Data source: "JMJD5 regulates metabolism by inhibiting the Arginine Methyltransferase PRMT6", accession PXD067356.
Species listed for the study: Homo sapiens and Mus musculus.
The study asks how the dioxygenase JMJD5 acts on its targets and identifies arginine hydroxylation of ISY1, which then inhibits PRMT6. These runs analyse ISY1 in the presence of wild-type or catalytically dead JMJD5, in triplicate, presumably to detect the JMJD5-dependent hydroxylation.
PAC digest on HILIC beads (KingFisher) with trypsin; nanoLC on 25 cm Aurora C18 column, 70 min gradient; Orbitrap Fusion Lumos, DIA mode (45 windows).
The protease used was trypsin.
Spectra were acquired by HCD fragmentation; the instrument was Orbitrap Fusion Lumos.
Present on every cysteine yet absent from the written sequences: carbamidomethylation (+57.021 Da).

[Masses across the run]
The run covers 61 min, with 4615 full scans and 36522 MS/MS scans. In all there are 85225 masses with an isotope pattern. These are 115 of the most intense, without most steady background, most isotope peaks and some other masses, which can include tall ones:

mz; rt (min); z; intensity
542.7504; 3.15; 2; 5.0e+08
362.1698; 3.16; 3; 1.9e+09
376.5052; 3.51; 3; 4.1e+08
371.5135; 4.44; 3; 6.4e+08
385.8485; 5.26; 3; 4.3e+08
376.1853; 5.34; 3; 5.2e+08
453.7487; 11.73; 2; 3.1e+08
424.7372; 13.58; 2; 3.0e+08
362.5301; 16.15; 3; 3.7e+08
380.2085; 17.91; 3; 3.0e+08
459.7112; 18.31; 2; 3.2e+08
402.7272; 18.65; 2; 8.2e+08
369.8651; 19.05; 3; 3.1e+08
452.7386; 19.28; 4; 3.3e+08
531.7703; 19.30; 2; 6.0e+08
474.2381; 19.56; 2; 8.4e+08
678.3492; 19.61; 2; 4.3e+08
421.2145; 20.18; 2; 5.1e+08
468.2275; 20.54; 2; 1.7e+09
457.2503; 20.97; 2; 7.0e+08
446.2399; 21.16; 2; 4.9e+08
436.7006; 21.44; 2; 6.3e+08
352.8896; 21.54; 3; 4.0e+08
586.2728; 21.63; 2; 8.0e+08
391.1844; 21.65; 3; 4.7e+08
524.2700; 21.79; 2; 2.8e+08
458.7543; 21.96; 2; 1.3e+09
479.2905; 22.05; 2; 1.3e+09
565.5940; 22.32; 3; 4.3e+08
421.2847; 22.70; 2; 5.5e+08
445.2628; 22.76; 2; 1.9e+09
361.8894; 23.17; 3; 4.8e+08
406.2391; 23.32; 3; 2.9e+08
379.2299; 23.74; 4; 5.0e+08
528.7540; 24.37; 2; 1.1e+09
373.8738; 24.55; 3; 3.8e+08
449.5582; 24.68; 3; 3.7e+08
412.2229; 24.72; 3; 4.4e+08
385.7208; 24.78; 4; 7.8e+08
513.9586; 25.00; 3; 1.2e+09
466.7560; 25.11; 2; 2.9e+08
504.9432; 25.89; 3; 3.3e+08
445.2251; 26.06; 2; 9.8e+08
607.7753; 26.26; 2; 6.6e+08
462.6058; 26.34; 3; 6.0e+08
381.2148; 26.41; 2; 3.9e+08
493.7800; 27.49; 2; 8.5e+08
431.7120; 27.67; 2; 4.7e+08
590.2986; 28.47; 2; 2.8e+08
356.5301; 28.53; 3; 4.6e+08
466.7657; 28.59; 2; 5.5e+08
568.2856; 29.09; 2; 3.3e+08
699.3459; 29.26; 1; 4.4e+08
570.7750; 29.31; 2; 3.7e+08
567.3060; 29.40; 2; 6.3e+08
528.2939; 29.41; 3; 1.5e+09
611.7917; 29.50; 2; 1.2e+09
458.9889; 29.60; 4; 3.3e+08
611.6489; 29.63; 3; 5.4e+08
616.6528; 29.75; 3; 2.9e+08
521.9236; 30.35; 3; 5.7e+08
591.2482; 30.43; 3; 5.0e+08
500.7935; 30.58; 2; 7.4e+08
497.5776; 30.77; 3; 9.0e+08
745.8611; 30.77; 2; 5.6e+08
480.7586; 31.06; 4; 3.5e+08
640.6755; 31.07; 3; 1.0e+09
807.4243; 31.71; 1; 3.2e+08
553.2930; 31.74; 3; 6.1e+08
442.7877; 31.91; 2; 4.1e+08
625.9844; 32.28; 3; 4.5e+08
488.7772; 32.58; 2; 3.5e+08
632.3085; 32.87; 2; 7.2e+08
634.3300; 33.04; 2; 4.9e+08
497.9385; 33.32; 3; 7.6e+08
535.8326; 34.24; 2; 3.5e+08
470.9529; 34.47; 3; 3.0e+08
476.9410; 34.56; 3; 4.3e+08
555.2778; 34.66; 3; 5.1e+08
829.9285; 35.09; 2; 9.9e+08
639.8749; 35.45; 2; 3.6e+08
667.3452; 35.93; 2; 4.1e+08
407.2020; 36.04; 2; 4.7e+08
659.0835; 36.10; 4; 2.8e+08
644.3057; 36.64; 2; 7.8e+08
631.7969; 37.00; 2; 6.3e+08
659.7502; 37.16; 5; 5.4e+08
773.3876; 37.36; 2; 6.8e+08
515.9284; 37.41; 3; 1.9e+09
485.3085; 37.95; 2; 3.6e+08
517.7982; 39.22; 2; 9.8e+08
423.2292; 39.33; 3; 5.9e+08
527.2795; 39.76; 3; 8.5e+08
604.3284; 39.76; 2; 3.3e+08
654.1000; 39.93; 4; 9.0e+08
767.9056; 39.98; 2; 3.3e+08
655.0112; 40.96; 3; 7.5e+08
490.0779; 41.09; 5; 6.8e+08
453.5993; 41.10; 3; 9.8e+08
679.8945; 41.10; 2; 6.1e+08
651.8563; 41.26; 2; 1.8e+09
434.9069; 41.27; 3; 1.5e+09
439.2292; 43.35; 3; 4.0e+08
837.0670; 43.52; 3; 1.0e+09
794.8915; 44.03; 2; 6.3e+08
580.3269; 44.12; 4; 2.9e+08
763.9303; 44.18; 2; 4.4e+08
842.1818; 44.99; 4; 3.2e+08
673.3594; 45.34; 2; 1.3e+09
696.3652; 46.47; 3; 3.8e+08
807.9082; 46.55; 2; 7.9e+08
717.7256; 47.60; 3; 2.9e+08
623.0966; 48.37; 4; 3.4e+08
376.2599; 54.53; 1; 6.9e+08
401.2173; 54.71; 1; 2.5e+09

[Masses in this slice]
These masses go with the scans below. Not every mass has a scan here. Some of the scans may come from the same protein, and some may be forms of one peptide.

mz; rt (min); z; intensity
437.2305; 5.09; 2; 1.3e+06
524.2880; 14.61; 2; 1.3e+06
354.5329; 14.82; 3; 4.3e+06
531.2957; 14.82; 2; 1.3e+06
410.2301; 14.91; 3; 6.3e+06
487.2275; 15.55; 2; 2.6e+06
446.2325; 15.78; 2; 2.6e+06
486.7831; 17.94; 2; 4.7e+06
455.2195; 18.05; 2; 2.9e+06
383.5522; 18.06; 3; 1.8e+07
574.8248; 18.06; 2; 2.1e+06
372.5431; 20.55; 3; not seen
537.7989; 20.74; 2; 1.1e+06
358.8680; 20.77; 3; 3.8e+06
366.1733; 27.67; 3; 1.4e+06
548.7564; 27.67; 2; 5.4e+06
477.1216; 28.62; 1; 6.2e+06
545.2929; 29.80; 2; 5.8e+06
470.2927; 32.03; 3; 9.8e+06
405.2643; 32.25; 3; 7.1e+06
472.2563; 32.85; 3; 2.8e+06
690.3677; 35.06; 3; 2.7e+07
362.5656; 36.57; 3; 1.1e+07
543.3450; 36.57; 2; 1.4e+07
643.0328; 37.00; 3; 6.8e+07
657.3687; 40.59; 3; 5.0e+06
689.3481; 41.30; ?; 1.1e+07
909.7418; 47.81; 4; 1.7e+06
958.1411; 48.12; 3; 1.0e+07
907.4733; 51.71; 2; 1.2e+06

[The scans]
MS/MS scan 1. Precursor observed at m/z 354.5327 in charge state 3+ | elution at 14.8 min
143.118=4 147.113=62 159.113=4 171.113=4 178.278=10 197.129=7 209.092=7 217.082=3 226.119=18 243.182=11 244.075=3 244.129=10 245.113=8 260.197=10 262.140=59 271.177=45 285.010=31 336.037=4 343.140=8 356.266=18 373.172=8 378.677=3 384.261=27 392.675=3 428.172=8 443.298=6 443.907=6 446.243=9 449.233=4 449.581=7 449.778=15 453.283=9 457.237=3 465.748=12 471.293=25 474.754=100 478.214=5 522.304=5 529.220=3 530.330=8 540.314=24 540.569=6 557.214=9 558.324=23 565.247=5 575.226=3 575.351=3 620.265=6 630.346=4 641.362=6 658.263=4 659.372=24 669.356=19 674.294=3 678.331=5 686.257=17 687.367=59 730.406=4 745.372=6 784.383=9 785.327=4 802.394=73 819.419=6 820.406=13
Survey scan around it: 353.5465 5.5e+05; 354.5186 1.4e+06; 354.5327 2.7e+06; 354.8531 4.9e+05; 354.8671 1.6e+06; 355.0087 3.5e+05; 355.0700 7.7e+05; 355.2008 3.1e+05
Fragment ions:
* 147.113 = y1
* 262.140 = y2
* 478.214 = y4
* 565.247 = y5
* 678.331 = y6
* 446.243 = y8(2+)
* 474.754 = y9(2+)
* 171.113 = b2
* 384.261 = b4
* 244.129 = y2-H2O
* 245.113 = y2-NH3
* 373.172 = y3-H2O
* 465.748 = y9-H2O(2+)
* 449.233 = b9-H2O(2+)
* 143.118 = a2
* 356.266 = a4
* 271.177 = internal GGK(+28.03)
Peptide: LGGK(+28.03)LSSEDK [90%]
Protein: Endoplasmic reticulum chaperone BiP (HSPA5, P11021)

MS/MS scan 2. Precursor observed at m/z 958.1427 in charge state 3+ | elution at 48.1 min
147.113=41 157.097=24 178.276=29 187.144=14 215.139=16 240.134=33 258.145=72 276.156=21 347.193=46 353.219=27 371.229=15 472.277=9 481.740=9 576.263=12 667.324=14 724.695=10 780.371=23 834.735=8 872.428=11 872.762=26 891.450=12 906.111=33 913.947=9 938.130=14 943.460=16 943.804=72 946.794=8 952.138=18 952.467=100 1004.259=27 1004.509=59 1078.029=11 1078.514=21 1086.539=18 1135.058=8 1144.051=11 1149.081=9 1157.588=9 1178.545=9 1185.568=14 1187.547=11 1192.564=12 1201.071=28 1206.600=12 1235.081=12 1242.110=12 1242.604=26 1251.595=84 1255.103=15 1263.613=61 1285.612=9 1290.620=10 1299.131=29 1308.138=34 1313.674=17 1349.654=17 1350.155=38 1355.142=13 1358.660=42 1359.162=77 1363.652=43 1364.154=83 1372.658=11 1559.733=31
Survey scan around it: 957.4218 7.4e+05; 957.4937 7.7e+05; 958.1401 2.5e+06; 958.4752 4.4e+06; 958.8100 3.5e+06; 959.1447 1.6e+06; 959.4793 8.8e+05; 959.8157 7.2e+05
Fragment ions:
* 147.113 = y1
* 276.156 = y2
* 347.193 = y3
* 576.263 = y5
* 481.740 = y8(2+)
* 667.324 = y11(2+)
* 1559.733 = y13
* 780.371 = y13(2+)
* 1086.539 = y18(2+)
* 1144.051 = y19(2+)
* 1201.071 = y20(2+)
* 1251.595 = y21(2+)
* 834.735 = y21(3+)
* 1308.138 = y22(2+)
* 872.428 = y22(3+)
* 1358.660 = y23(2+)
* 906.111 = y23(3+)
* 157.097 = b1
* 258.145 = b2
* 371.229 = b3
* 472.277 = b4
* 1313.674 = b11
* 891.450 = b15(2+)
* 1149.081 = b19(2+)
* 1263.613 = b21(2+)
* 1299.131 = b22(2+)
* 1363.652 = b23(2+)
* 1078.029 = y18-NH3(2+)
* 1135.058 = y19-H2O(2+)
* 1192.564 = y20-NH3(2+)
* 1242.604 = y21-H2O(2+)
* 1349.654 = y23-H2O(2+)
* 1350.155 = y23-NH3(2+)
* 240.134 = b2-H2O
* 353.219 = b3-H2O
* 1255.103 = b21-NH3(2+)
* 1290.620 = b22-NH3(2+)
* 1355.142 = b23-NH3(2+)
* 952.138 = prec-H2O(3+)
* 952.467 = prec-NH3(3+)
* 187.144 = internal TI-CO
* 215.139 = internal TI
* 872.762 = y22(3+) 13C
* 1359.162 = y23(2+) 13C
* 1364.154 = b23(2+) 13C
Peptide: (+43.01)-ITITNDQNRLTPEEIERMVNDAEK [80%]; else anything else [20%]
Protein: Endoplasmic reticulum chaperone BiP (HSPA5, P11021), if the peptide is right

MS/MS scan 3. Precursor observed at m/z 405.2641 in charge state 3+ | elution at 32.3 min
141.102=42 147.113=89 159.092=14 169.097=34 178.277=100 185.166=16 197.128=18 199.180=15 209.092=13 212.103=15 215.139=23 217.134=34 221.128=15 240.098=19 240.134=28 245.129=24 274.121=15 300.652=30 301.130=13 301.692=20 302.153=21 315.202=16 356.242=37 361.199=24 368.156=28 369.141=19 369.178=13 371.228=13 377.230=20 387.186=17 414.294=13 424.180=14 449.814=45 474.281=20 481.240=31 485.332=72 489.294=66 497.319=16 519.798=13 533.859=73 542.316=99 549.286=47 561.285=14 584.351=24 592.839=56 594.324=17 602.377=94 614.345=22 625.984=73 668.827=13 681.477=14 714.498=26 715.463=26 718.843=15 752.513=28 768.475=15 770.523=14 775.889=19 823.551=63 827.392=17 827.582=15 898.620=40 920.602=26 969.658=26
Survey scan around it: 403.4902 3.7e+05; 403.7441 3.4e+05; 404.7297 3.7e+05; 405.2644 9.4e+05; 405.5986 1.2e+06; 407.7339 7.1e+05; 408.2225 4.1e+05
Fragment ions:
* 147.113 = y1
* 714.498 = y6
* 827.582 = y7
* 414.294 = y7(2+)
* 898.620 = y8
* 449.814 = y8(2+)
* 969.658 = y9
* 485.332 = y9(2+)
* 533.859 = y10(2+)
* 356.242 = y10(3+)
* 245.129 = b2
* 217.134 = a2
* 240.134 = internal PAA
Peptide: FPAAILRGLKK [99%]
Protein: Probable ATP-dependent RNA helicase DDX41 (DDX41, Q9UJV9)

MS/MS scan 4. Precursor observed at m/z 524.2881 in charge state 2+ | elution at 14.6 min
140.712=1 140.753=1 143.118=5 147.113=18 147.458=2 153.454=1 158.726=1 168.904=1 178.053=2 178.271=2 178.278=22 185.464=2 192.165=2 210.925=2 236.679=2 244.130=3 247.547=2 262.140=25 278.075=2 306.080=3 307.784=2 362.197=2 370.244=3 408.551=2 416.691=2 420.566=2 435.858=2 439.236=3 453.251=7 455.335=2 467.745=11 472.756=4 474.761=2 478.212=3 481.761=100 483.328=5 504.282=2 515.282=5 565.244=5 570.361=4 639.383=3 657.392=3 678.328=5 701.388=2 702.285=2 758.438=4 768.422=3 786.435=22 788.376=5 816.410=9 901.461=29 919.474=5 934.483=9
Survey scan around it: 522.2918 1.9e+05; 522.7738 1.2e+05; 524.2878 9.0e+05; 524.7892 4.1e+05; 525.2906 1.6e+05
Compared with scan 1, this peptide measures about 14.01 Da lighter. The peaks in common include scan 1's y1, y2, y4, y5 and y6. Moved by the same mass, divided by the ion's charge: that scan's b4 to 370.244, y8(2+) to 439.236, y9(2+) to 467.745.
Fragment ions:
* 147.113 = y1
* 262.140 = y2
* 478.212 = y4
* 565.244 = y5
* 678.328 = y6
* 439.236 = y8(2+)
* 934.483 = y9
* 467.745 = y9(2+)
* 370.244 = b4
* 483.328 = b5
* 570.361 = b6
* 657.392 = b7
* 786.435 = b8
* 901.461 = b9
* 244.130 = y2-H2O
* 639.383 = b7-H2O
* 768.422 = b8-H2O
* 143.118 = a2
* 455.335 = a5
* 758.438 = a8
* 515.282 = prec-H2O(2+)
Peptide: LGGK(+14.02)LSSEDK [90%]
Protein: Endoplasmic reticulum chaperone BiP (HSPA5, P11021)

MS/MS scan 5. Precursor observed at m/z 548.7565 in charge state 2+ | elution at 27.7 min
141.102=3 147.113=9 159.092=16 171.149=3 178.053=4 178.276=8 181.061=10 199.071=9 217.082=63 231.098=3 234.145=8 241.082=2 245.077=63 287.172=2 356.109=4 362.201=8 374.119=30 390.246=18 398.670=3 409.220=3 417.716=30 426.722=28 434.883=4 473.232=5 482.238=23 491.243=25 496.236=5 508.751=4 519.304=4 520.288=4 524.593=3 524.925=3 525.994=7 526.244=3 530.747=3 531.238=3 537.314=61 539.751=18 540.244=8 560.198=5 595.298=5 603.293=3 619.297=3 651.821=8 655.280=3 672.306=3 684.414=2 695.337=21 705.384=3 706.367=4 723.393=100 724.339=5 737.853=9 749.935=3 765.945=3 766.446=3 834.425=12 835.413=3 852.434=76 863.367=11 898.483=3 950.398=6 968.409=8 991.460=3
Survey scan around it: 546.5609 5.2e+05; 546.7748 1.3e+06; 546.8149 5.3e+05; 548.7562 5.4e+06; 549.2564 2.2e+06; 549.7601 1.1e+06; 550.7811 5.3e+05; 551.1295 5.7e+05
Fragment ions:
* 147.113 = y1
* 234.145 = y2
* 390.246 = y3
* 537.314 = y4
* 723.393 = y5
* 362.201 = y5(2+)
* 852.434 = y6
* 426.722 = y6(2+)
* 491.243 = y7(2+)
* 245.077 = b2
* 374.119 = b3
* 560.198 = b4
* 863.367 = b6
* 950.398 = b7
* 519.304 = y4-H2O
* 520.288 = y4-NH3
* 705.384 = y5-H2O
* 706.367 = y5-NH3
* 834.425 = y6-H2O
* 835.413 = y6-NH3
* 417.716 = y6-H2O(2+)
* 482.238 = y7-H2O(2+)
* 356.109 = b3-H2O
* 217.082 = a2
* 539.751 = prec-H2O(2+)
* 540.244 = prec-NH3(2+)
* 619.297 = internal EWFR
* 159.092 = imm. W
Peptide: DEEWFRSK [99%]
Protein: Serrate RNA effector molecule homolog (SRRT, Q9BXP5)

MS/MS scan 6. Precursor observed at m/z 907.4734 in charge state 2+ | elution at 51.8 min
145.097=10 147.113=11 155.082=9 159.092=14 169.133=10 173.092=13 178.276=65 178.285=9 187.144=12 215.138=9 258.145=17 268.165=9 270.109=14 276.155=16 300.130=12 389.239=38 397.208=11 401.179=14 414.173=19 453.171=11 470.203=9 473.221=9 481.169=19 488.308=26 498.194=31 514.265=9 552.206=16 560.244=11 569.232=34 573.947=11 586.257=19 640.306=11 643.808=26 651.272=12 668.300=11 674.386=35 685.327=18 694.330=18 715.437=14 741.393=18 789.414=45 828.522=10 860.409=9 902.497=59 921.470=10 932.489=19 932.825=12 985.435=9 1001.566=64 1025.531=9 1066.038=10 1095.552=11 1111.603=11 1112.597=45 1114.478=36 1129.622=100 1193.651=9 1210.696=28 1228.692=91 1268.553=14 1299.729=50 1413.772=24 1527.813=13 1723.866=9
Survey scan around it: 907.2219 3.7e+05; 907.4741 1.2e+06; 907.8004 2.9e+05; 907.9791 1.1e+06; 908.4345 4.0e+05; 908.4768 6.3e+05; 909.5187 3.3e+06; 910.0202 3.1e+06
Fragment ions:
* 147.113 = y1
* 276.155 = y2
* 389.239 = y3
* 488.308 = y4
* 674.386 = y5
* 789.414 = y6
* 902.497 = y7
* 1001.566 = y8
* 1129.622 = y9
* 1228.692 = y10
* 1299.729 = y11
* 1413.772 = y12
* 1527.813 = y13
* 173.092 = b2
* 401.179 = b4
* 586.257 = b6
* 685.327 = b7
* 1025.531 = b10
* 258.145 = y2-H2O
* 1112.597 = y9-NH3
* 155.082 = b2-H2O
* 270.109 = b3-NH3
* 498.194 = b5-NH3
* 569.232 = b6-NH3
* 668.300 = b7-NH3
* 145.097 = a2
* 300.130 = internal ANN
* 414.173 = internal ANNN
* 514.265 = internal VIDW
* 159.092 = imm. W
Peptide: TANNNAVQVIDWVLEK [99%]
Protein: Mdm2-binding protein (MTBP, Q96DY7)

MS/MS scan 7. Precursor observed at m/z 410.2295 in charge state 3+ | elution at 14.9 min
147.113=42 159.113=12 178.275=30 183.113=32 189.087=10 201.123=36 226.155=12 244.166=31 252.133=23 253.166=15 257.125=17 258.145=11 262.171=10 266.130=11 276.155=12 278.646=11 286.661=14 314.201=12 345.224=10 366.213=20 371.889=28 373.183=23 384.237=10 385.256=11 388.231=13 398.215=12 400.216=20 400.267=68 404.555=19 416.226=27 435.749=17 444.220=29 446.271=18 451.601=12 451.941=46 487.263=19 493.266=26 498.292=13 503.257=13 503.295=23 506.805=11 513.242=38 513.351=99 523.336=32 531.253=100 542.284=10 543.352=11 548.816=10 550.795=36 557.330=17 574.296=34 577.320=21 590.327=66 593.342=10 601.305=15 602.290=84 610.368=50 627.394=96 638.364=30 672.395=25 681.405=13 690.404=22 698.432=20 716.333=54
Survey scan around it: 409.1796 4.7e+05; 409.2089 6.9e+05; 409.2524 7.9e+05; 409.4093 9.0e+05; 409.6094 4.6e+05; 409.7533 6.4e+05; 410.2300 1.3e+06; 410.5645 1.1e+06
Fragment ions:
* 147.113 = y1
* 244.166 = y2
* 400.267 = y3
* 513.351 = y4
* 627.394 = y5
* 314.201 = y5(2+)
* 698.432 = y6
* 506.805 = y9(2+)
* 557.330 = y10(2+)
* 371.889 = y10(3+)
* 373.183 = b3
* 444.220 = b4
* 531.253 = b5
* 266.130 = b5(2+)
* 602.290 = b6
* 716.333 = b7
* 493.266 = b9(2+)
* 226.155 = y2-H2O
* 610.368 = y5-NH3
* 681.405 = y6-NH3
* 498.292 = y9-NH3(2+)
* 548.816 = y10-NH3(2+)
* 513.242 = b5-H2O
* 257.125 = b5-H2O(2+)
* 189.087 = a2
* 416.226 = a4
* 503.257 = a5
* 574.296 = a6
* 404.555 = prec-NH3(3+)
* 384.237 = internal NLR
Peptide: DTRASANLRPK [99%]
Protein: General transcription factor 3C polypeptide 1 (GTF3C1, Q12789)

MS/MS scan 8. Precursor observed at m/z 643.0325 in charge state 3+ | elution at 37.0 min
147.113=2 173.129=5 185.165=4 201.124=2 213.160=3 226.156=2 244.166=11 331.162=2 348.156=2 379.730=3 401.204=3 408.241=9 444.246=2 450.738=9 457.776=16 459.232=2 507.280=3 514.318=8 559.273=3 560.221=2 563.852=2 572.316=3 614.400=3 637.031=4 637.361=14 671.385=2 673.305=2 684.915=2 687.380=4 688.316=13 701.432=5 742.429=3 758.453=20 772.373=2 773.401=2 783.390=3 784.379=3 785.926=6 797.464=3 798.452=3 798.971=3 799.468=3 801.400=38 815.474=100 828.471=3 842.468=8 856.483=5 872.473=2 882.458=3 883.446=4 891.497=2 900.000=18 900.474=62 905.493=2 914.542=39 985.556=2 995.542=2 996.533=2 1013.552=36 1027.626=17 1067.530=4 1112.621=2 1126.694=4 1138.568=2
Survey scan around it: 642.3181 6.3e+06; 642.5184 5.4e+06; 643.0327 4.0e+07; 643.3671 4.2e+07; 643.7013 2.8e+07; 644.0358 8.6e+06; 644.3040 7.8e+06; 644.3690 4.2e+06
Fragment ions:
* 147.113 = y1
* 244.166 = y2
* 614.400 = y5
* 701.432 = y6
* 758.453 = y7
* 379.730 = y7(2+)
* 815.474 = y8
* 408.241 = y8(2+)
* 914.542 = y9
* 457.776 = y9(2+)
* 1027.626 = y10
* 514.318 = y10(2+)
* 1126.694 = y11
* 563.852 = y11(2+)
* 684.915 = y13(2+)
* 742.429 = y14(2+)
* 798.971 = y15(2+)
* 856.483 = y16(2+)
* 900.000 = y17(2+)
* 331.162 = b3
* 444.246 = b4
* 559.273 = b5
* 688.316 = b6
* 801.400 = b7
* 401.204 = b7(2+)
* 900.474 = b8
* 450.738 = b8(2+)
* 1013.552 = b9
* 507.280 = b9(2+)
* 1112.621 = b10
* 785.926 = b15(2+)
* 842.468 = b16(2+)
* 226.156 = y2-H2O
* 797.464 = y8-H2O
* 798.452 = y8-NH3
* 783.390 = b7-H2O
* 784.379 = b7-NH3
* 882.458 = b8-H2O
* 883.446 = b8-NH3
* 995.542 = b9-H2O
* 996.533 = b9-NH3
* 773.401 = a7
* 872.473 = a8
* 985.556 = a9
* 637.031 = prec-H2O(3+)
* 637.361 = prec-NH3(3+)
* 185.165 = internal IV-CO
* 213.160 = internal IV
* 799.468 = y15(2+) 13C
Peptide: KSDIDEIVLVGGSTRIPK [99%]
Protein: Endoplasmic reticulum chaperone BiP (HSPA5, P11021)

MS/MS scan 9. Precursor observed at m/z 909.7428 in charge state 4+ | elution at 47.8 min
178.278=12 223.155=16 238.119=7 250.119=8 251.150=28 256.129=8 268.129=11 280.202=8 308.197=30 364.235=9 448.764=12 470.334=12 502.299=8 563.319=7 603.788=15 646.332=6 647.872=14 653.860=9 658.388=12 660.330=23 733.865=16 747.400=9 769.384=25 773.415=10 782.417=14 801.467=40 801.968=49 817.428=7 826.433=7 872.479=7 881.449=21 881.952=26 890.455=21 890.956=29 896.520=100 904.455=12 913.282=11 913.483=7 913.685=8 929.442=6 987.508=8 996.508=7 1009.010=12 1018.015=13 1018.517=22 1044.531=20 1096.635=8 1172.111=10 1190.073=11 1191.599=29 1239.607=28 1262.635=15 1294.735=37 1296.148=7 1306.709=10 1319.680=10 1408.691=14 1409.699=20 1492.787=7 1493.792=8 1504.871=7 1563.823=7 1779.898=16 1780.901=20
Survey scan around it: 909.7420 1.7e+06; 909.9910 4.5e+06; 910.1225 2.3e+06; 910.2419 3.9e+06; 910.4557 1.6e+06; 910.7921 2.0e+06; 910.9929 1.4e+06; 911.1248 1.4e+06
Fragment ions:
* 470.334 = y4
* 896.520 = y8
* 448.764 = y8(2+)
* 1096.635 = y10
* 1294.735 = y12
* 647.872 = y12(2+)
* 1504.871 = y14
* 801.467 = y15(2+)
* 364.235 = b3
* 1306.709 = b11
* 653.860 = b11(2+)
* 1492.787 = b12
* 1563.823 = b13
* 782.417 = b13(2+)
* 1779.898 = b15
* 890.455 = b15(2+)
* 1018.015 = b18(2+)
* 773.415 = b13-H2O(2+)
* 881.449 = b15-H2O(2+)
* 1009.010 = b18-H2O(2+)
* 238.119 = internal PGT-H2O
* 256.129 = internal PGT
* 308.197 = internal PPL
* 563.319 = internal PGTPPL
* 801.968 = y15(2+) 13C
* 881.952 = b15-H2O(2+) 13C
* 890.956 = b15(2+) 13C
* 1018.517 = b18(2+) 13C
* 1493.792 = b12 13C
* 1780.901 = b15 13C
Peptide: LIHTLDDRTQLWASEPGTPPLPTSLPSQNPILK [90%]
Protein: Serrate RNA effector molecule homolog (SRRT, Q9BXP5)
Looks chimeric with: HLVGGERDPMNLFAFGDVDGVGINAK, 3+, precursor 910.12. Ions: b2 251.150, y5 502.299, y7 658.388, y9 872.479, y10 987.508, y11 1044.531, y12 1191.599, y13 1262.635, y14 1409.699

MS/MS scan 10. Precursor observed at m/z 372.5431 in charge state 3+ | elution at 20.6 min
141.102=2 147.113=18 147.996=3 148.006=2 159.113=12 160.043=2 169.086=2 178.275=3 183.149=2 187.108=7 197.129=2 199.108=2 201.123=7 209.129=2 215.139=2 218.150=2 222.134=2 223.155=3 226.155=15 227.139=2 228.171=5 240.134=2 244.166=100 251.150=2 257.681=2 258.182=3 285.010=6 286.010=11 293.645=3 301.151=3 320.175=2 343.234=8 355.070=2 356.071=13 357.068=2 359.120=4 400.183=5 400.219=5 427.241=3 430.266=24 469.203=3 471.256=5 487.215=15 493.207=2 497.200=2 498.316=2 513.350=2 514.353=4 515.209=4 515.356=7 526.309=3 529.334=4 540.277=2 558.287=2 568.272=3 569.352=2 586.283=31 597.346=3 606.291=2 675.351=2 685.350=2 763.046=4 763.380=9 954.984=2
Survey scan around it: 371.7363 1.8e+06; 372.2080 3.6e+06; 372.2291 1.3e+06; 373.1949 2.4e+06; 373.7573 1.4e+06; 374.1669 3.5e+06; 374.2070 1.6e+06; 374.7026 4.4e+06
Fragment ions: no assignments
Peptide: unidentified
Some peaks fit a peptide that may have been co-isolated: VKGDADVSVPK, 3+, precursor 372.21. Ions: y1 147.113, b2 228.171, y2 244.166, y3 343.234, b4 400.219, y4 430.266, b5 471.256, y5 529.334, b6 586.283, b7 685.350

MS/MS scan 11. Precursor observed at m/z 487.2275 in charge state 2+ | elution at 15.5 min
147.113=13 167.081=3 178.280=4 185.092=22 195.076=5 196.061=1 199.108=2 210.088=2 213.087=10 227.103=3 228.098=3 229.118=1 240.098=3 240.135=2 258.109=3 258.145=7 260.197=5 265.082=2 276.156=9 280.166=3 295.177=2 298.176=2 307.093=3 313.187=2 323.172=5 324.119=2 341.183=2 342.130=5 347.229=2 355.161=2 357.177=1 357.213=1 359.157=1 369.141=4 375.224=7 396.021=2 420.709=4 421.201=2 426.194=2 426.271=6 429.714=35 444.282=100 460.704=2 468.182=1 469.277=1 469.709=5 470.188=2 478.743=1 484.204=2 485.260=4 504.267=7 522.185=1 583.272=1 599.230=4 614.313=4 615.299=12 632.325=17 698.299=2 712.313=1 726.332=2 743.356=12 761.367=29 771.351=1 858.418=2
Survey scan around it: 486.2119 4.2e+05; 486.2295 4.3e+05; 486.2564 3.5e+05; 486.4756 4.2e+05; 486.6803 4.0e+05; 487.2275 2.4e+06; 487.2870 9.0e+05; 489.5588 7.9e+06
Fragment ions:
* 147.113 = y1
* 276.156 = y2
* 375.224 = y3
* 504.267 = y4
* 632.325 = y5
* 761.367 = y6
* 858.418 = y7
* 429.714 = y7(2+)
* 213.087 = b2
* 342.130 = b3
* 470.188 = b4
* 599.230 = b5
* 698.299 = b6
* 258.145 = y2-H2O
* 357.213 = y3-H2O
* 614.313 = y5-H2O
* 615.299 = y5-NH3
* 743.356 = y6-H2O
* 420.709 = y7-H2O(2+)
* 421.201 = y7-NH3(2+)
* 195.076 = b2-H2O
* 324.119 = b3-H2O
* 185.092 = a2
* 199.108 = internal PE-CO
* 227.103 = internal PE
* 229.118 = internal EV
* 240.098 = internal EQ-H2O
* 258.109 = internal EQ
* 355.161 = internal PEQ
* 357.177 = internal QEV
* 484.204 = internal PEQE
* 583.272 = internal PEQEV
* 712.313 = internal PEQEVE
Peptide: DPEQEVEK [99%]
Protein: Serrate RNA effector molecule homolog (SRRT, Q9BXP5)

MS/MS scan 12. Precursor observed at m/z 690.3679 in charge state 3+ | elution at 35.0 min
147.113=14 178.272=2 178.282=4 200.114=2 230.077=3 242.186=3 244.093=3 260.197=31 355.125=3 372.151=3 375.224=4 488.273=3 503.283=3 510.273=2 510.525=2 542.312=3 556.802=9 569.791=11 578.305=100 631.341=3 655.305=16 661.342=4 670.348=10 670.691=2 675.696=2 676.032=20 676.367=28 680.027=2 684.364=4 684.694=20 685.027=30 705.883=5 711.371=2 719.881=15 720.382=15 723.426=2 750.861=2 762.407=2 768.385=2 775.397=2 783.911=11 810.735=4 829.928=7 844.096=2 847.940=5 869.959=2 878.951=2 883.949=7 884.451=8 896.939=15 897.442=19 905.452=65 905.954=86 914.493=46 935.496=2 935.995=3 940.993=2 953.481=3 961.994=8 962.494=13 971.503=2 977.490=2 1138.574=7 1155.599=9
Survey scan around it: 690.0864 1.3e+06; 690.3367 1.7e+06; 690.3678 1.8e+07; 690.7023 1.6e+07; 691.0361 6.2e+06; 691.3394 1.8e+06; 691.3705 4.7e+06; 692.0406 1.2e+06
Fragment ions:
* 147.113 = y1
* 260.197 = y2
* 375.224 = y3
* 503.283 = y4
* 631.341 = y5
* 914.493 = y8
* 878.951 = y15(2+)
* 935.496 = y16(2+)
* 200.114 = b1
* 1155.599 = b9
* 578.305 = b9(2+)
* 670.348 = b11(2+)
* 719.881 = b12(2+)
* 783.911 = b13(2+)
* 847.940 = b14(2+)
* 905.452 = b15(2+)
* 961.994 = b16(2+)
* 242.186 = y2-H2O
* 723.426 = b6-NH3
* 1138.574 = b9-NH3
* 569.791 = b9-NH3(2+)
* 661.342 = b11-H2O(2+)
* 711.371 = b12-NH3(2+)
* 775.397 = b13-NH3(2+)
* 896.939 = b15-NH3(2+)
* 953.481 = b16-NH3(2+)
* 684.364 = prec-H2O(3+)
* 684.694 = prec-NH3(3+)
* 230.077 = internal ND
* 244.093 = internal QD
* 372.151 = internal QQD
* 655.305 = internal PSVQQD
* 685.027 = prec-NH3(3+) 13C
* 720.382 = b12(2+) 13C
* 897.442 = b15-NH3(2+) 13C
* 905.954 = b15(2+) 13C
* 935.995 = y16(2+) 13C
* 962.494 = b16(2+) 13C
Peptide: (+43.01)-RLIGRTWNDPSVQQDIK [85%]; else anything else [15%]
Protein: Endoplasmic reticulum chaperone BiP (HSPA5, P11021)

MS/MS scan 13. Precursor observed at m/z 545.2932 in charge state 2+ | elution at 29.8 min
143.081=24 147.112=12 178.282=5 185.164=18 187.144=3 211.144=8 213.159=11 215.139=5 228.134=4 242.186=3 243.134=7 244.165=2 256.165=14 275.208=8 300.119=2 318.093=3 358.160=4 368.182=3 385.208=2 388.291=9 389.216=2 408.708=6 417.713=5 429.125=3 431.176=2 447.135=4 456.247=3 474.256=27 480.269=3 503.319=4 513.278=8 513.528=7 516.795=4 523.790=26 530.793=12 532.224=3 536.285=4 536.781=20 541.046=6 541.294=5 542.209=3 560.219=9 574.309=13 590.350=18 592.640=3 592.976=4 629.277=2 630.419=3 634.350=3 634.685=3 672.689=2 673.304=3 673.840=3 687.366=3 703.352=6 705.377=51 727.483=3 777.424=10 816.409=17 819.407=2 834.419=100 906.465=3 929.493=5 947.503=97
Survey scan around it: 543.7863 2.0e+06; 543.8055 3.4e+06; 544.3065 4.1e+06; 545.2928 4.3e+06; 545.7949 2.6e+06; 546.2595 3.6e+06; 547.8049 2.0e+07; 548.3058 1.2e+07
Fragment ions:
* 147.112 = y1
* 275.208 = y2
* 388.291 = y3
* 503.319 = y4
* 590.350 = y5
* 705.377 = y6
* 834.419 = y7
* 417.713 = y7(2+)
* 947.503 = y8
* 474.256 = y8(2+)
* 143.081 = b1
* 256.165 = b2
* 385.208 = b3
* 687.366 = y6-H2O
* 816.409 = y7-H2O
* 408.708 = y7-H2O(2+)
* 929.493 = y8-H2O
* 536.285 = prec-H2O(2+)
* 536.781 = prec-NH3(2+)
* 215.139 = internal LE-CO
* 242.186 = internal LK
* 243.134 = internal LE
* 318.093 = internal DSD
* 358.160 = internal LED
* 431.176 = internal DSDL
* 447.135 = internal EDSD
Peptide: (+43.01)-VLEDSDLKK [65%]; else anything else [35%]
Protein: Endoplasmic reticulum chaperone BiP (HSPA5, P11021), if the peptide is right

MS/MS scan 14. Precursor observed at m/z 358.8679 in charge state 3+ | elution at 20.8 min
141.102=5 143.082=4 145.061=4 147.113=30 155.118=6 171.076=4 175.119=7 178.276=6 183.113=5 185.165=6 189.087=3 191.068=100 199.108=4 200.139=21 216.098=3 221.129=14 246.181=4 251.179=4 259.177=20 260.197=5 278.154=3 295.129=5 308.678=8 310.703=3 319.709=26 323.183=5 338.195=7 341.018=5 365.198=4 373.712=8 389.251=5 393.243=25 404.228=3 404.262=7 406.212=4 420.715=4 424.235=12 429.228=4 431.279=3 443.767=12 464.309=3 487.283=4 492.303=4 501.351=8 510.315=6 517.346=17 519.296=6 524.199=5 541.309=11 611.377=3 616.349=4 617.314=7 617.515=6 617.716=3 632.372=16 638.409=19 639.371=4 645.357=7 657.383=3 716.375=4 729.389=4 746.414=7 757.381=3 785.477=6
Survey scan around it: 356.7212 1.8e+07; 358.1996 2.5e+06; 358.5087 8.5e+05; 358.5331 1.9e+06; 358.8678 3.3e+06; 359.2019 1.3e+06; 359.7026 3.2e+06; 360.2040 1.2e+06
Fragment ions:
* 147.113 = y1
* 404.262 = y3
* 517.346 = y4
* 259.177 = y4(2+)
* 632.372 = y5
* 746.414 = y6
* 373.712 = y6(2+)
* 424.235 = y7(2+)
* 729.389 = y6-NH3
* 365.198 = y6-NH3(2+)
* 200.139 = a2
Peptide: NITNDIRTK [99%]
Protein: General transcription factor 3C polypeptide 1 (GTF3C1, Q12789)

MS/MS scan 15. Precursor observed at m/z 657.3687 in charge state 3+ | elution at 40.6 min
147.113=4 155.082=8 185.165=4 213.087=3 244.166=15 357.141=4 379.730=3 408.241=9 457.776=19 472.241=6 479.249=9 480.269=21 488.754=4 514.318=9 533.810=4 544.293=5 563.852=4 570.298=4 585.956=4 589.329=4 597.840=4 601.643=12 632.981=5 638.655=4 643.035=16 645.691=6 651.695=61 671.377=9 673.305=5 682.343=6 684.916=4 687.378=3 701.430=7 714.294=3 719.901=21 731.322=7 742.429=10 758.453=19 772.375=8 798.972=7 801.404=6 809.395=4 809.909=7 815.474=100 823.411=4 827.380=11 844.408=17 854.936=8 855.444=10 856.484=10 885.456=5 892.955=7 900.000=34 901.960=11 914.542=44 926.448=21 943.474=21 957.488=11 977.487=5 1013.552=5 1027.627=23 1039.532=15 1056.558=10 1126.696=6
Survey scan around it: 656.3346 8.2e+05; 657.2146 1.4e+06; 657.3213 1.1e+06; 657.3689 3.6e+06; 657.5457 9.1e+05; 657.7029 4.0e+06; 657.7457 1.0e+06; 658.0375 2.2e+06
Against scan 8, this peptide measures about 43.01 Da heavier. Shared peaks include scan 8's y10(2+), y11, y11(2+), y13(2+), y14(2+), y15(2+), y16(2+) and y17(2+). Moved by the same mass, divided by the ion's charge: that scan's b6 to 731.322, b7 to 844.408, b8 to 943.474, b8(2+) to 472.241, b9 to 1056.558.
Fragment ions:
* 147.113 = y1
* 244.166 = y2
* 701.430 = y6
* 758.453 = y7
* 379.730 = y7(2+)
* 815.474 = y8
* 408.241 = y8(2+)
* 914.542 = y9
* 457.776 = y9(2+)
* 1027.627 = y10
* 514.318 = y10(2+)
* 1126.696 = y11
* 563.852 = y11(2+)
* 684.916 = y13(2+)
* 742.429 = y14(2+)
* 798.972 = y15(2+)
* 856.484 = y16(2+)
* 900.000 = y17(2+)
* 731.322 = b6
* 844.408 = b7
* 943.474 = b8
* 472.241 = b8(2+)
* 1056.558 = b9
* 357.141 = b3-NH3
* 714.294 = b6-NH3
* 827.380 = b7-NH3
* 926.448 = b8-NH3
* 1039.532 = b9-NH3
* 651.695 = prec-NH3(3+)
Peptide: (+43.01)-KSDIDEIVLVGGSTRIPK [90%]
Protein: Endoplasmic reticulum chaperone BiP (HSPA5, P11021)

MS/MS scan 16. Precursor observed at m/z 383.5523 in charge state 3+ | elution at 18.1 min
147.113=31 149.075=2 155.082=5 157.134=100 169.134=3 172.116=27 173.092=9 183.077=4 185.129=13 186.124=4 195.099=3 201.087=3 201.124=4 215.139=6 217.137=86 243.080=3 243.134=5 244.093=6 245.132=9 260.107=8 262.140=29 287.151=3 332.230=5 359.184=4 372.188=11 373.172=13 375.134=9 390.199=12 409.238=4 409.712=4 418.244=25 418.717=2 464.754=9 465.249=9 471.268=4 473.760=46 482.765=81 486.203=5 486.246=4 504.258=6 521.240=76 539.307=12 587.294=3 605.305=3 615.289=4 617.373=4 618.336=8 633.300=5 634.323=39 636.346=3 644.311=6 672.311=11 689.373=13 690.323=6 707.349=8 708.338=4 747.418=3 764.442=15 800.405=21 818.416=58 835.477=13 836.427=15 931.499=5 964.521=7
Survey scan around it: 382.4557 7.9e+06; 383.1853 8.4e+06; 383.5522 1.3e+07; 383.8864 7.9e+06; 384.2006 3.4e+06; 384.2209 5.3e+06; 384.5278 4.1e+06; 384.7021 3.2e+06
Fragment ions:
* 147.113 = y1
* 332.230 = y3
* 617.373 = y5
* 764.442 = y6
* 835.477 = y7
* 418.244 = y7(2+)
* 964.521 = y8
* 482.765 = y8(2+)
* 539.307 = y9(2+)
* 185.129 = b2
* 747.418 = y6-NH3
* 409.238 = y7-H2O(2+)
* 473.760 = y8-H2O(2+)
* 157.134 = a2
* 471.268 = internal REGK
* 504.258 = internal EAFR
Peptide: AIEAFREGKK [99%]
Protein: Probable ATP-dependent RNA helicase DDX41 (DDX41, Q9UJV9)

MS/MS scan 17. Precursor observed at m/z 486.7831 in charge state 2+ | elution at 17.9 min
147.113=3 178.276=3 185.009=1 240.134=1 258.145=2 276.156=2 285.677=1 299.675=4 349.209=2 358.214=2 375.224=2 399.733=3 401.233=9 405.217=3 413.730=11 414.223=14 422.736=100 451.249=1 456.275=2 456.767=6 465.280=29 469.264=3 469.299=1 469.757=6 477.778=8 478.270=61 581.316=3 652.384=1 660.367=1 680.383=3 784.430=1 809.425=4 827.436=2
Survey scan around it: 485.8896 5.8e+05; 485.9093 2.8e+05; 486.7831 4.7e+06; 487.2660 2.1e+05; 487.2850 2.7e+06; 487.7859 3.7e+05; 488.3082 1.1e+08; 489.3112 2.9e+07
Fragment ions:
* 147.113 = y1
* 276.156 = y2
* 375.224 = y3
* 660.367 = y5
* 469.299 = b3
* 299.675 = b4(2+)
* 349.209 = b5(2+)
* 413.730 = b6(2+)
* 258.145 = y2-H2O
* 399.733 = y6-H2O(2+)
* 581.316 = b4-NH3
* 680.383 = b5-NH3
* 809.425 = b6-NH3
* 405.217 = b6-NH3(2+)
* 477.778 = prec-H2O(2+)
* 478.270 = prec-NH3(2+)
Peptide: (+43.01)-LRREVEK [85%]; else anything else [15%]
Protein: Endoplasmic reticulum chaperone BiP (HSPA5, P11021)

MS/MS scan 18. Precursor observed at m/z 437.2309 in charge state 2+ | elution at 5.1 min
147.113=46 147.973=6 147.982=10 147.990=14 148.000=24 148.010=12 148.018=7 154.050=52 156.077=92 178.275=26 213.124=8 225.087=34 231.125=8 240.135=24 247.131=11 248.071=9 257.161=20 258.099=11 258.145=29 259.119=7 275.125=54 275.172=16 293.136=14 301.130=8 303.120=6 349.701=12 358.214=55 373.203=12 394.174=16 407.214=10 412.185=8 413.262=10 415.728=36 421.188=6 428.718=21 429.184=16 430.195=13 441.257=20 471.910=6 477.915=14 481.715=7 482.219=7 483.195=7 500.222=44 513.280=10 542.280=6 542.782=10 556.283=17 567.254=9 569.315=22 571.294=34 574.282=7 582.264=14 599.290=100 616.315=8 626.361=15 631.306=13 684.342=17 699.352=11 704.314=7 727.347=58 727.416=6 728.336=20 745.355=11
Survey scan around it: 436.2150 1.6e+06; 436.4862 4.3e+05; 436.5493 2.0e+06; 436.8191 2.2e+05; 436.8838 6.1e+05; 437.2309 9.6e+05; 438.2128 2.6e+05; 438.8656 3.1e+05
Fragment ions:
* 147.113 = y1
* 275.172 = y2
* 358.214 = y6(2+)
* 429.184 = b3
* 500.222 = b4
* 599.290 = b5
* 727.347 = b6
* 257.161 = y2-H2O
* 258.145 = y2-NH3
* 349.701 = y6-NH3(2+)
* 483.195 = b4-NH3
* 582.264 = b5-NH3
* 571.294 = a5
* 699.352 = a6
* 428.718 = prec-NH3(2+)
* 441.257 = internal NRAV
Peptide: (+43.01)-DNRAVQK [85%]; else anything else [15%]
Protein: Endoplasmic reticulum chaperone BiP (HSPA5, P11021)

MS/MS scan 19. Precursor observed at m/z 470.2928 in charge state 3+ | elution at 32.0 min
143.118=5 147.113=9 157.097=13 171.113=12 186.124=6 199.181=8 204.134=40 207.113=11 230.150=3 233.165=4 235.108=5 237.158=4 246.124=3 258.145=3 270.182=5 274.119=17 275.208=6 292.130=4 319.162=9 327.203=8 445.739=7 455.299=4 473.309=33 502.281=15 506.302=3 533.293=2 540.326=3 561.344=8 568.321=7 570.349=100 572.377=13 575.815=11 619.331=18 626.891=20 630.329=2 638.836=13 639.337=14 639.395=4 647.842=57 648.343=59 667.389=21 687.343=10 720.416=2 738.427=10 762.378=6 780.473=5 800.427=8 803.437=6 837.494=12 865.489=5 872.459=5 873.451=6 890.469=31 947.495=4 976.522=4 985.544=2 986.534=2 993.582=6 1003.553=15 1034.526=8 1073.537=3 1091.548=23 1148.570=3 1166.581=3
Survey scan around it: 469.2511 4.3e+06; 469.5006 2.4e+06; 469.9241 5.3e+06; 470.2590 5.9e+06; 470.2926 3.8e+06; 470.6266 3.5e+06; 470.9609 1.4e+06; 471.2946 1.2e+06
Fragment ions:
* 147.113 = y1
* 275.208 = y2
* 473.309 = y4
* 237.158 = y4(2+)
* 572.377 = y5
* 570.349 = y10(2+)
* 626.891 = y11(2+)
* 157.097 = b1
* 270.182 = b2
* 738.427 = b6
* 837.494 = b7
* 455.299 = y4-H2O
* 561.344 = y10-H2O(2+)
* 720.416 = b6-H2O
* 327.203 = internal PTK
* 568.321 = internal PRNTV
* 667.389 = internal PRNTVV
Peptide: (+43.01)-LIPRNTVVPTKK [85%]; else anything else [15%]
Protein: Endoplasmic reticulum chaperone BiP (HSPA5, P11021)

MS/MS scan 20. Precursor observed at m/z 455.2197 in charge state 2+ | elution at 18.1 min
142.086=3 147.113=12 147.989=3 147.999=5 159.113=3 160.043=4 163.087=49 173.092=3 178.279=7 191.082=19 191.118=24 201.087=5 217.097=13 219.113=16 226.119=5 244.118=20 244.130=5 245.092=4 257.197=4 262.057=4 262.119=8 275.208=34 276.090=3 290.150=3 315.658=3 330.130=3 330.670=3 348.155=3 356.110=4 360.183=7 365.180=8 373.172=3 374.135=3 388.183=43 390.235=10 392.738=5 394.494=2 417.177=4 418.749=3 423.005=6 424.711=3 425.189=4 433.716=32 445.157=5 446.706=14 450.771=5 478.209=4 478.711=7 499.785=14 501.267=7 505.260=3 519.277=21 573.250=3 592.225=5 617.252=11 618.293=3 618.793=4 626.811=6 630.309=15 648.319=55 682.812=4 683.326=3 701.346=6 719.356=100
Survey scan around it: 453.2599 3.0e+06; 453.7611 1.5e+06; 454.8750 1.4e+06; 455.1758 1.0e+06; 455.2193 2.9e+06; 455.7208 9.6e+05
Fragment ions:
* 147.113 = y1
* 275.208 = y2
* 390.235 = y3
* 519.277 = y4
* 648.319 = y5
* 719.356 = y6
* 360.183 = y6(2+)
* 191.082 = b1
* 262.119 = b2
* 257.197 = y2-H2O
* 501.267 = y4-H2O
* 630.309 = y5-H2O
* 315.658 = y5-H2O(2+)
* 701.346 = y6-H2O
* 163.087 = a1
* 446.706 = prec-NH3(2+)
* 173.092 = internal AE-CO
* 201.087 = internal AE
* 244.130 = internal DK
* 330.130 = internal AEE
* 373.172 = internal EDK
* 445.157 = internal AEED
Peptide: (+43.01)-FAEEDKK [85%]; else anything else [15%]
Protein: Endoplasmic reticulum chaperone BiP (HSPA5, P11021)

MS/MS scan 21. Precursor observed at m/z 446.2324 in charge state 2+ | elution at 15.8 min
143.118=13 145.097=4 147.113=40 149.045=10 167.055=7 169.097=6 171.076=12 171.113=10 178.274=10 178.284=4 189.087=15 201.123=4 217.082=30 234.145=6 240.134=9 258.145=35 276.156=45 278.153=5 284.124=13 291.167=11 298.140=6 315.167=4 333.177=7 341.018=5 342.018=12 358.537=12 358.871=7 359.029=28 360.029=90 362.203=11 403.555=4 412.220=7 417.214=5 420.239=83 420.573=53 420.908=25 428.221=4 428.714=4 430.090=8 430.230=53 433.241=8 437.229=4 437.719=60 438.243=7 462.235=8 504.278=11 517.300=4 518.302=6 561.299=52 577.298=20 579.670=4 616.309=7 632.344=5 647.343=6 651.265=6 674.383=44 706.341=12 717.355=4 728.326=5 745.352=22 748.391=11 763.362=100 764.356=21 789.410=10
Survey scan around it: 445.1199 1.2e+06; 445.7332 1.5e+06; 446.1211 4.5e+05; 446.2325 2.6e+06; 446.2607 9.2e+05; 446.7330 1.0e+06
Fragment ions:
* 147.113 = y1
* 276.156 = y2
* 333.177 = y3
* 430.230 = y4
* 577.298 = y5
* 706.341 = y6
* 763.362 = y7
* 315.167 = b3
* 462.235 = b4
* 616.309 = b6
* 745.352 = b7
* 258.145 = y2-H2O
* 412.220 = y4-H2O
* 169.097 = b2-NH3
* 298.140 = b3-NH3
* 728.326 = b7-NH3
* 717.355 = a7
* 437.229 = prec-H2O(2+)
* 437.719 = prec-NH3(2+)
* 284.124 = internal PGE
Peptide: KGEFPGEK [99%]
Protein: General transcription factor 3C polypeptide 1 (GTF3C1, Q12789)

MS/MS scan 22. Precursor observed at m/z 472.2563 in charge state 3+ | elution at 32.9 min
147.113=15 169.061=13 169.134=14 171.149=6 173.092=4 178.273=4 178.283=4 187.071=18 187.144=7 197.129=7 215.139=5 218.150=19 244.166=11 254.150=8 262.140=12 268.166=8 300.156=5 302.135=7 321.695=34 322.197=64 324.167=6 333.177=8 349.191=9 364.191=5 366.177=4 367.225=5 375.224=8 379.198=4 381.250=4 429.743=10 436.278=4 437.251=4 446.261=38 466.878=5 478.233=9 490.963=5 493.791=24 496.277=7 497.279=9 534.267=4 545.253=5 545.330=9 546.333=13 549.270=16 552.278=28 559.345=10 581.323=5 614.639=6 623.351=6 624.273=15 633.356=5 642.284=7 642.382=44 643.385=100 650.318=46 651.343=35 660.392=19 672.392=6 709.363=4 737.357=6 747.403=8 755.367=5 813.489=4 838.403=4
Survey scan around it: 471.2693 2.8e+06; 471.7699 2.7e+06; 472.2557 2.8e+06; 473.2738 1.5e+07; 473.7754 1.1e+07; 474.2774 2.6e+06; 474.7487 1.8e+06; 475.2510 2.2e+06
Fragment ions:
* 147.113 = y1
* 218.150 = y2
* 333.177 = y3
* 446.261 = y4
* 559.345 = y5
* 660.392 = y6
* 187.071 = b2
* 642.284 = b6
* 755.367 = b7
* 642.382 = y6-H2O
* 321.695 = y6-H2O(2+)
* 169.061 = b2-H2O
* 624.273 = b6-H2O
* 737.357 = b7-H2O
* 838.403 = b8-H2O
* 300.156 = internal LDA
Peptide: EGPRDSITLLDAK [98%]
Protein: Mdm2-binding protein (MTBP, Q96DY7)
Looks chimeric with: VSHIDVITAEMAK, 3+, precursor 471.92. Ions: b3 324.167, y3 349.191, b4 437.251, y4 478.233, y5 549.270, b5 552.278, y6 650.318, b6 651.343

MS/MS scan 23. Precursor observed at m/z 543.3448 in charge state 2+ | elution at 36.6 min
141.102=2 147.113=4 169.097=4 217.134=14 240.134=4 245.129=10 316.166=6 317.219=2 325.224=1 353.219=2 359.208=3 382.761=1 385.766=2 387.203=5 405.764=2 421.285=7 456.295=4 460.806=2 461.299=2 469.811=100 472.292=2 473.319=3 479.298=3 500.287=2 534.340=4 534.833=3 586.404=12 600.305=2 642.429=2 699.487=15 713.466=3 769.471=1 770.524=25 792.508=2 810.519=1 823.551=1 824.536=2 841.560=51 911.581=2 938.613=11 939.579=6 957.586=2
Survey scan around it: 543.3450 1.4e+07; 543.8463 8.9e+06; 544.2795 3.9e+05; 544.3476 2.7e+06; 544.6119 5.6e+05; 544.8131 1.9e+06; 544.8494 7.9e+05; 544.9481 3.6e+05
Against scan 3, this peptide measures about 128.10 Da lighter. The peaks in common include scan 3's b2 and y1. Shifted by that mass, divided by the ion's charge: scan 3's y6 to 586.404 (y5 here), y7 to 699.487 (y6 here), y8 to 770.524 (y7 here), y8(2+) to 385.766 (y7(2+) here), y9 to 841.560 (y8 here).
Fragment ions:
* 147.113 = y1
* 317.219 = y3
* 473.319 = y4
* 586.404 = y5
* 699.487 = y6
* 770.524 = y7
* 385.766 = y7(2+)
* 841.560 = y8
* 421.285 = y8(2+)
* 938.613 = y9
* 469.811 = y9(2+)
* 245.129 = b2
* 316.166 = b3
* 387.203 = b4
* 500.287 = b5
* 769.471 = b7
* 939.579 = b9
* 456.295 = y4-NH3
* 824.536 = y8-NH3
* 461.299 = y9-NH3(2+)
* 217.134 = a2
* 359.208 = a4
* 472.292 = a5
* 911.581 = a9
* 534.340 = prec-H2O(2+)
* 534.833 = prec-NH3(2+)
* 141.102 = internal PA-CO
* 169.097 = internal PA
* 240.134 = internal PAA
* 353.219 = internal PAAI
Peptide: FPAAILRGLK [99%]
Protein: Probable ATP-dependent RNA helicase DDX41 (DDX41, Q9UJV9)

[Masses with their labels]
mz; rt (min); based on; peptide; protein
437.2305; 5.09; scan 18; (+43.01)-DNRAVQK; HSPA5
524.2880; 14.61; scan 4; LGGK(+14.02)LSSEDK; HSPA5
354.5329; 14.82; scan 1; LGGK(+28.03)LSSEDK; HSPA5
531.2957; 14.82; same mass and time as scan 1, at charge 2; LGGK(+28.03)LSSEDK; HSPA5
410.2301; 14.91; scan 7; DTRASANLRPK; GTF3C1
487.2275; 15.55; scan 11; DPEQEVEK; SRRT
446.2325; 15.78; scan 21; KGEFPGEK; GTF3C1
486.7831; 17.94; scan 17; (+43.01)-LRREVEK; HSPA5
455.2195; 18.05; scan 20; (+43.01)-FAEEDKK; HSPA5
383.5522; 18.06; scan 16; AIEAFREGKK; DDX41
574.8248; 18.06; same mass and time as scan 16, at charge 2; AIEAFREGKK; DDX41
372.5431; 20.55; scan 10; unassigned; -
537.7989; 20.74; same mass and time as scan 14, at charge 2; NITNDIRTK; GTF3C1
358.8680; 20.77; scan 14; NITNDIRTK; GTF3C1
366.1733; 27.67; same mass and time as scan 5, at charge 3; DEEWFRSK; SRRT
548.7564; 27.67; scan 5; DEEWFRSK; SRRT
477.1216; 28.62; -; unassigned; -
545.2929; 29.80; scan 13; (+43.01)-VLEDSDLKK (uncertain); HSPA5, if the peptide is right
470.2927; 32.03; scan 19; (+43.01)-LIPRNTVVPTKK; HSPA5
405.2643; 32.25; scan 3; FPAAILRGLKK; DDX41
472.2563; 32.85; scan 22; EGPRDSITLLDAK; MTBP
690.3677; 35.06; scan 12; (+43.01)-RLIGRTWNDPSVQQDIK; HSPA5
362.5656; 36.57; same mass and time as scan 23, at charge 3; FPAAILRGLK; DDX41
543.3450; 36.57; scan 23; FPAAILRGLK; DDX41
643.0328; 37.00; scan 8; KSDIDEIVLVGGSTRIPK; HSPA5
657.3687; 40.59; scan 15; (+43.01)-KSDIDEIVLVGGSTRIPK; HSPA5
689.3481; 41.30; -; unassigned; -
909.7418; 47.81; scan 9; LIHTLDDRTQLWASEPGTPPLPTSLPSQNPILK; SRRT
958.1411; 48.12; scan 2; (+43.01)-ITITNDQNRLTPEEIERMVNDAEK (uncertain); HSPA5, if the peptide is right
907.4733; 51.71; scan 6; TANNNAVQVIDWVLEK; MTBP

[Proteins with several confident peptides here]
- Scans 1, 4, 8, 12, 15, 17, 18, 19 and 20: 7 peptides of Endoplasmic reticulum chaperone BiP (HSPA5, P11021). These scans cover residues 97-113, 281-294, 353-370, 436-447, 548-554 and 582-591 of its 654 residues. Scans 2 and 13 may belong here too.
- Scans 3, 16 and 23: 3 peptides of Probable ATP-dependent RNA helicase DDX41 (DDX41, Q9UJV9). These scans cover residues 188-198 and 474-483 of its 622 residues.
- Scans 5, 9 and 11: 3 peptides of Serrate RNA effector molecule homolog (SRRT, Q9BXP5). These scans cover residues 193-200, 527-559 and 692-699 of its 876 residues.
- Scans 6 and 22: 2 peptides of Mdm2-binding protein (MTBP, Q96DY7). These scans cover residues 592-604 and 885-900 of its 904 residues.
- Scans 7, 14 and 21: 3 peptides of General transcription factor 3C polypeptide 1 (GTF3C1, Q12789). These scans cover residues 122-130, 497-507 and 1233-1240 of its 2109 residues.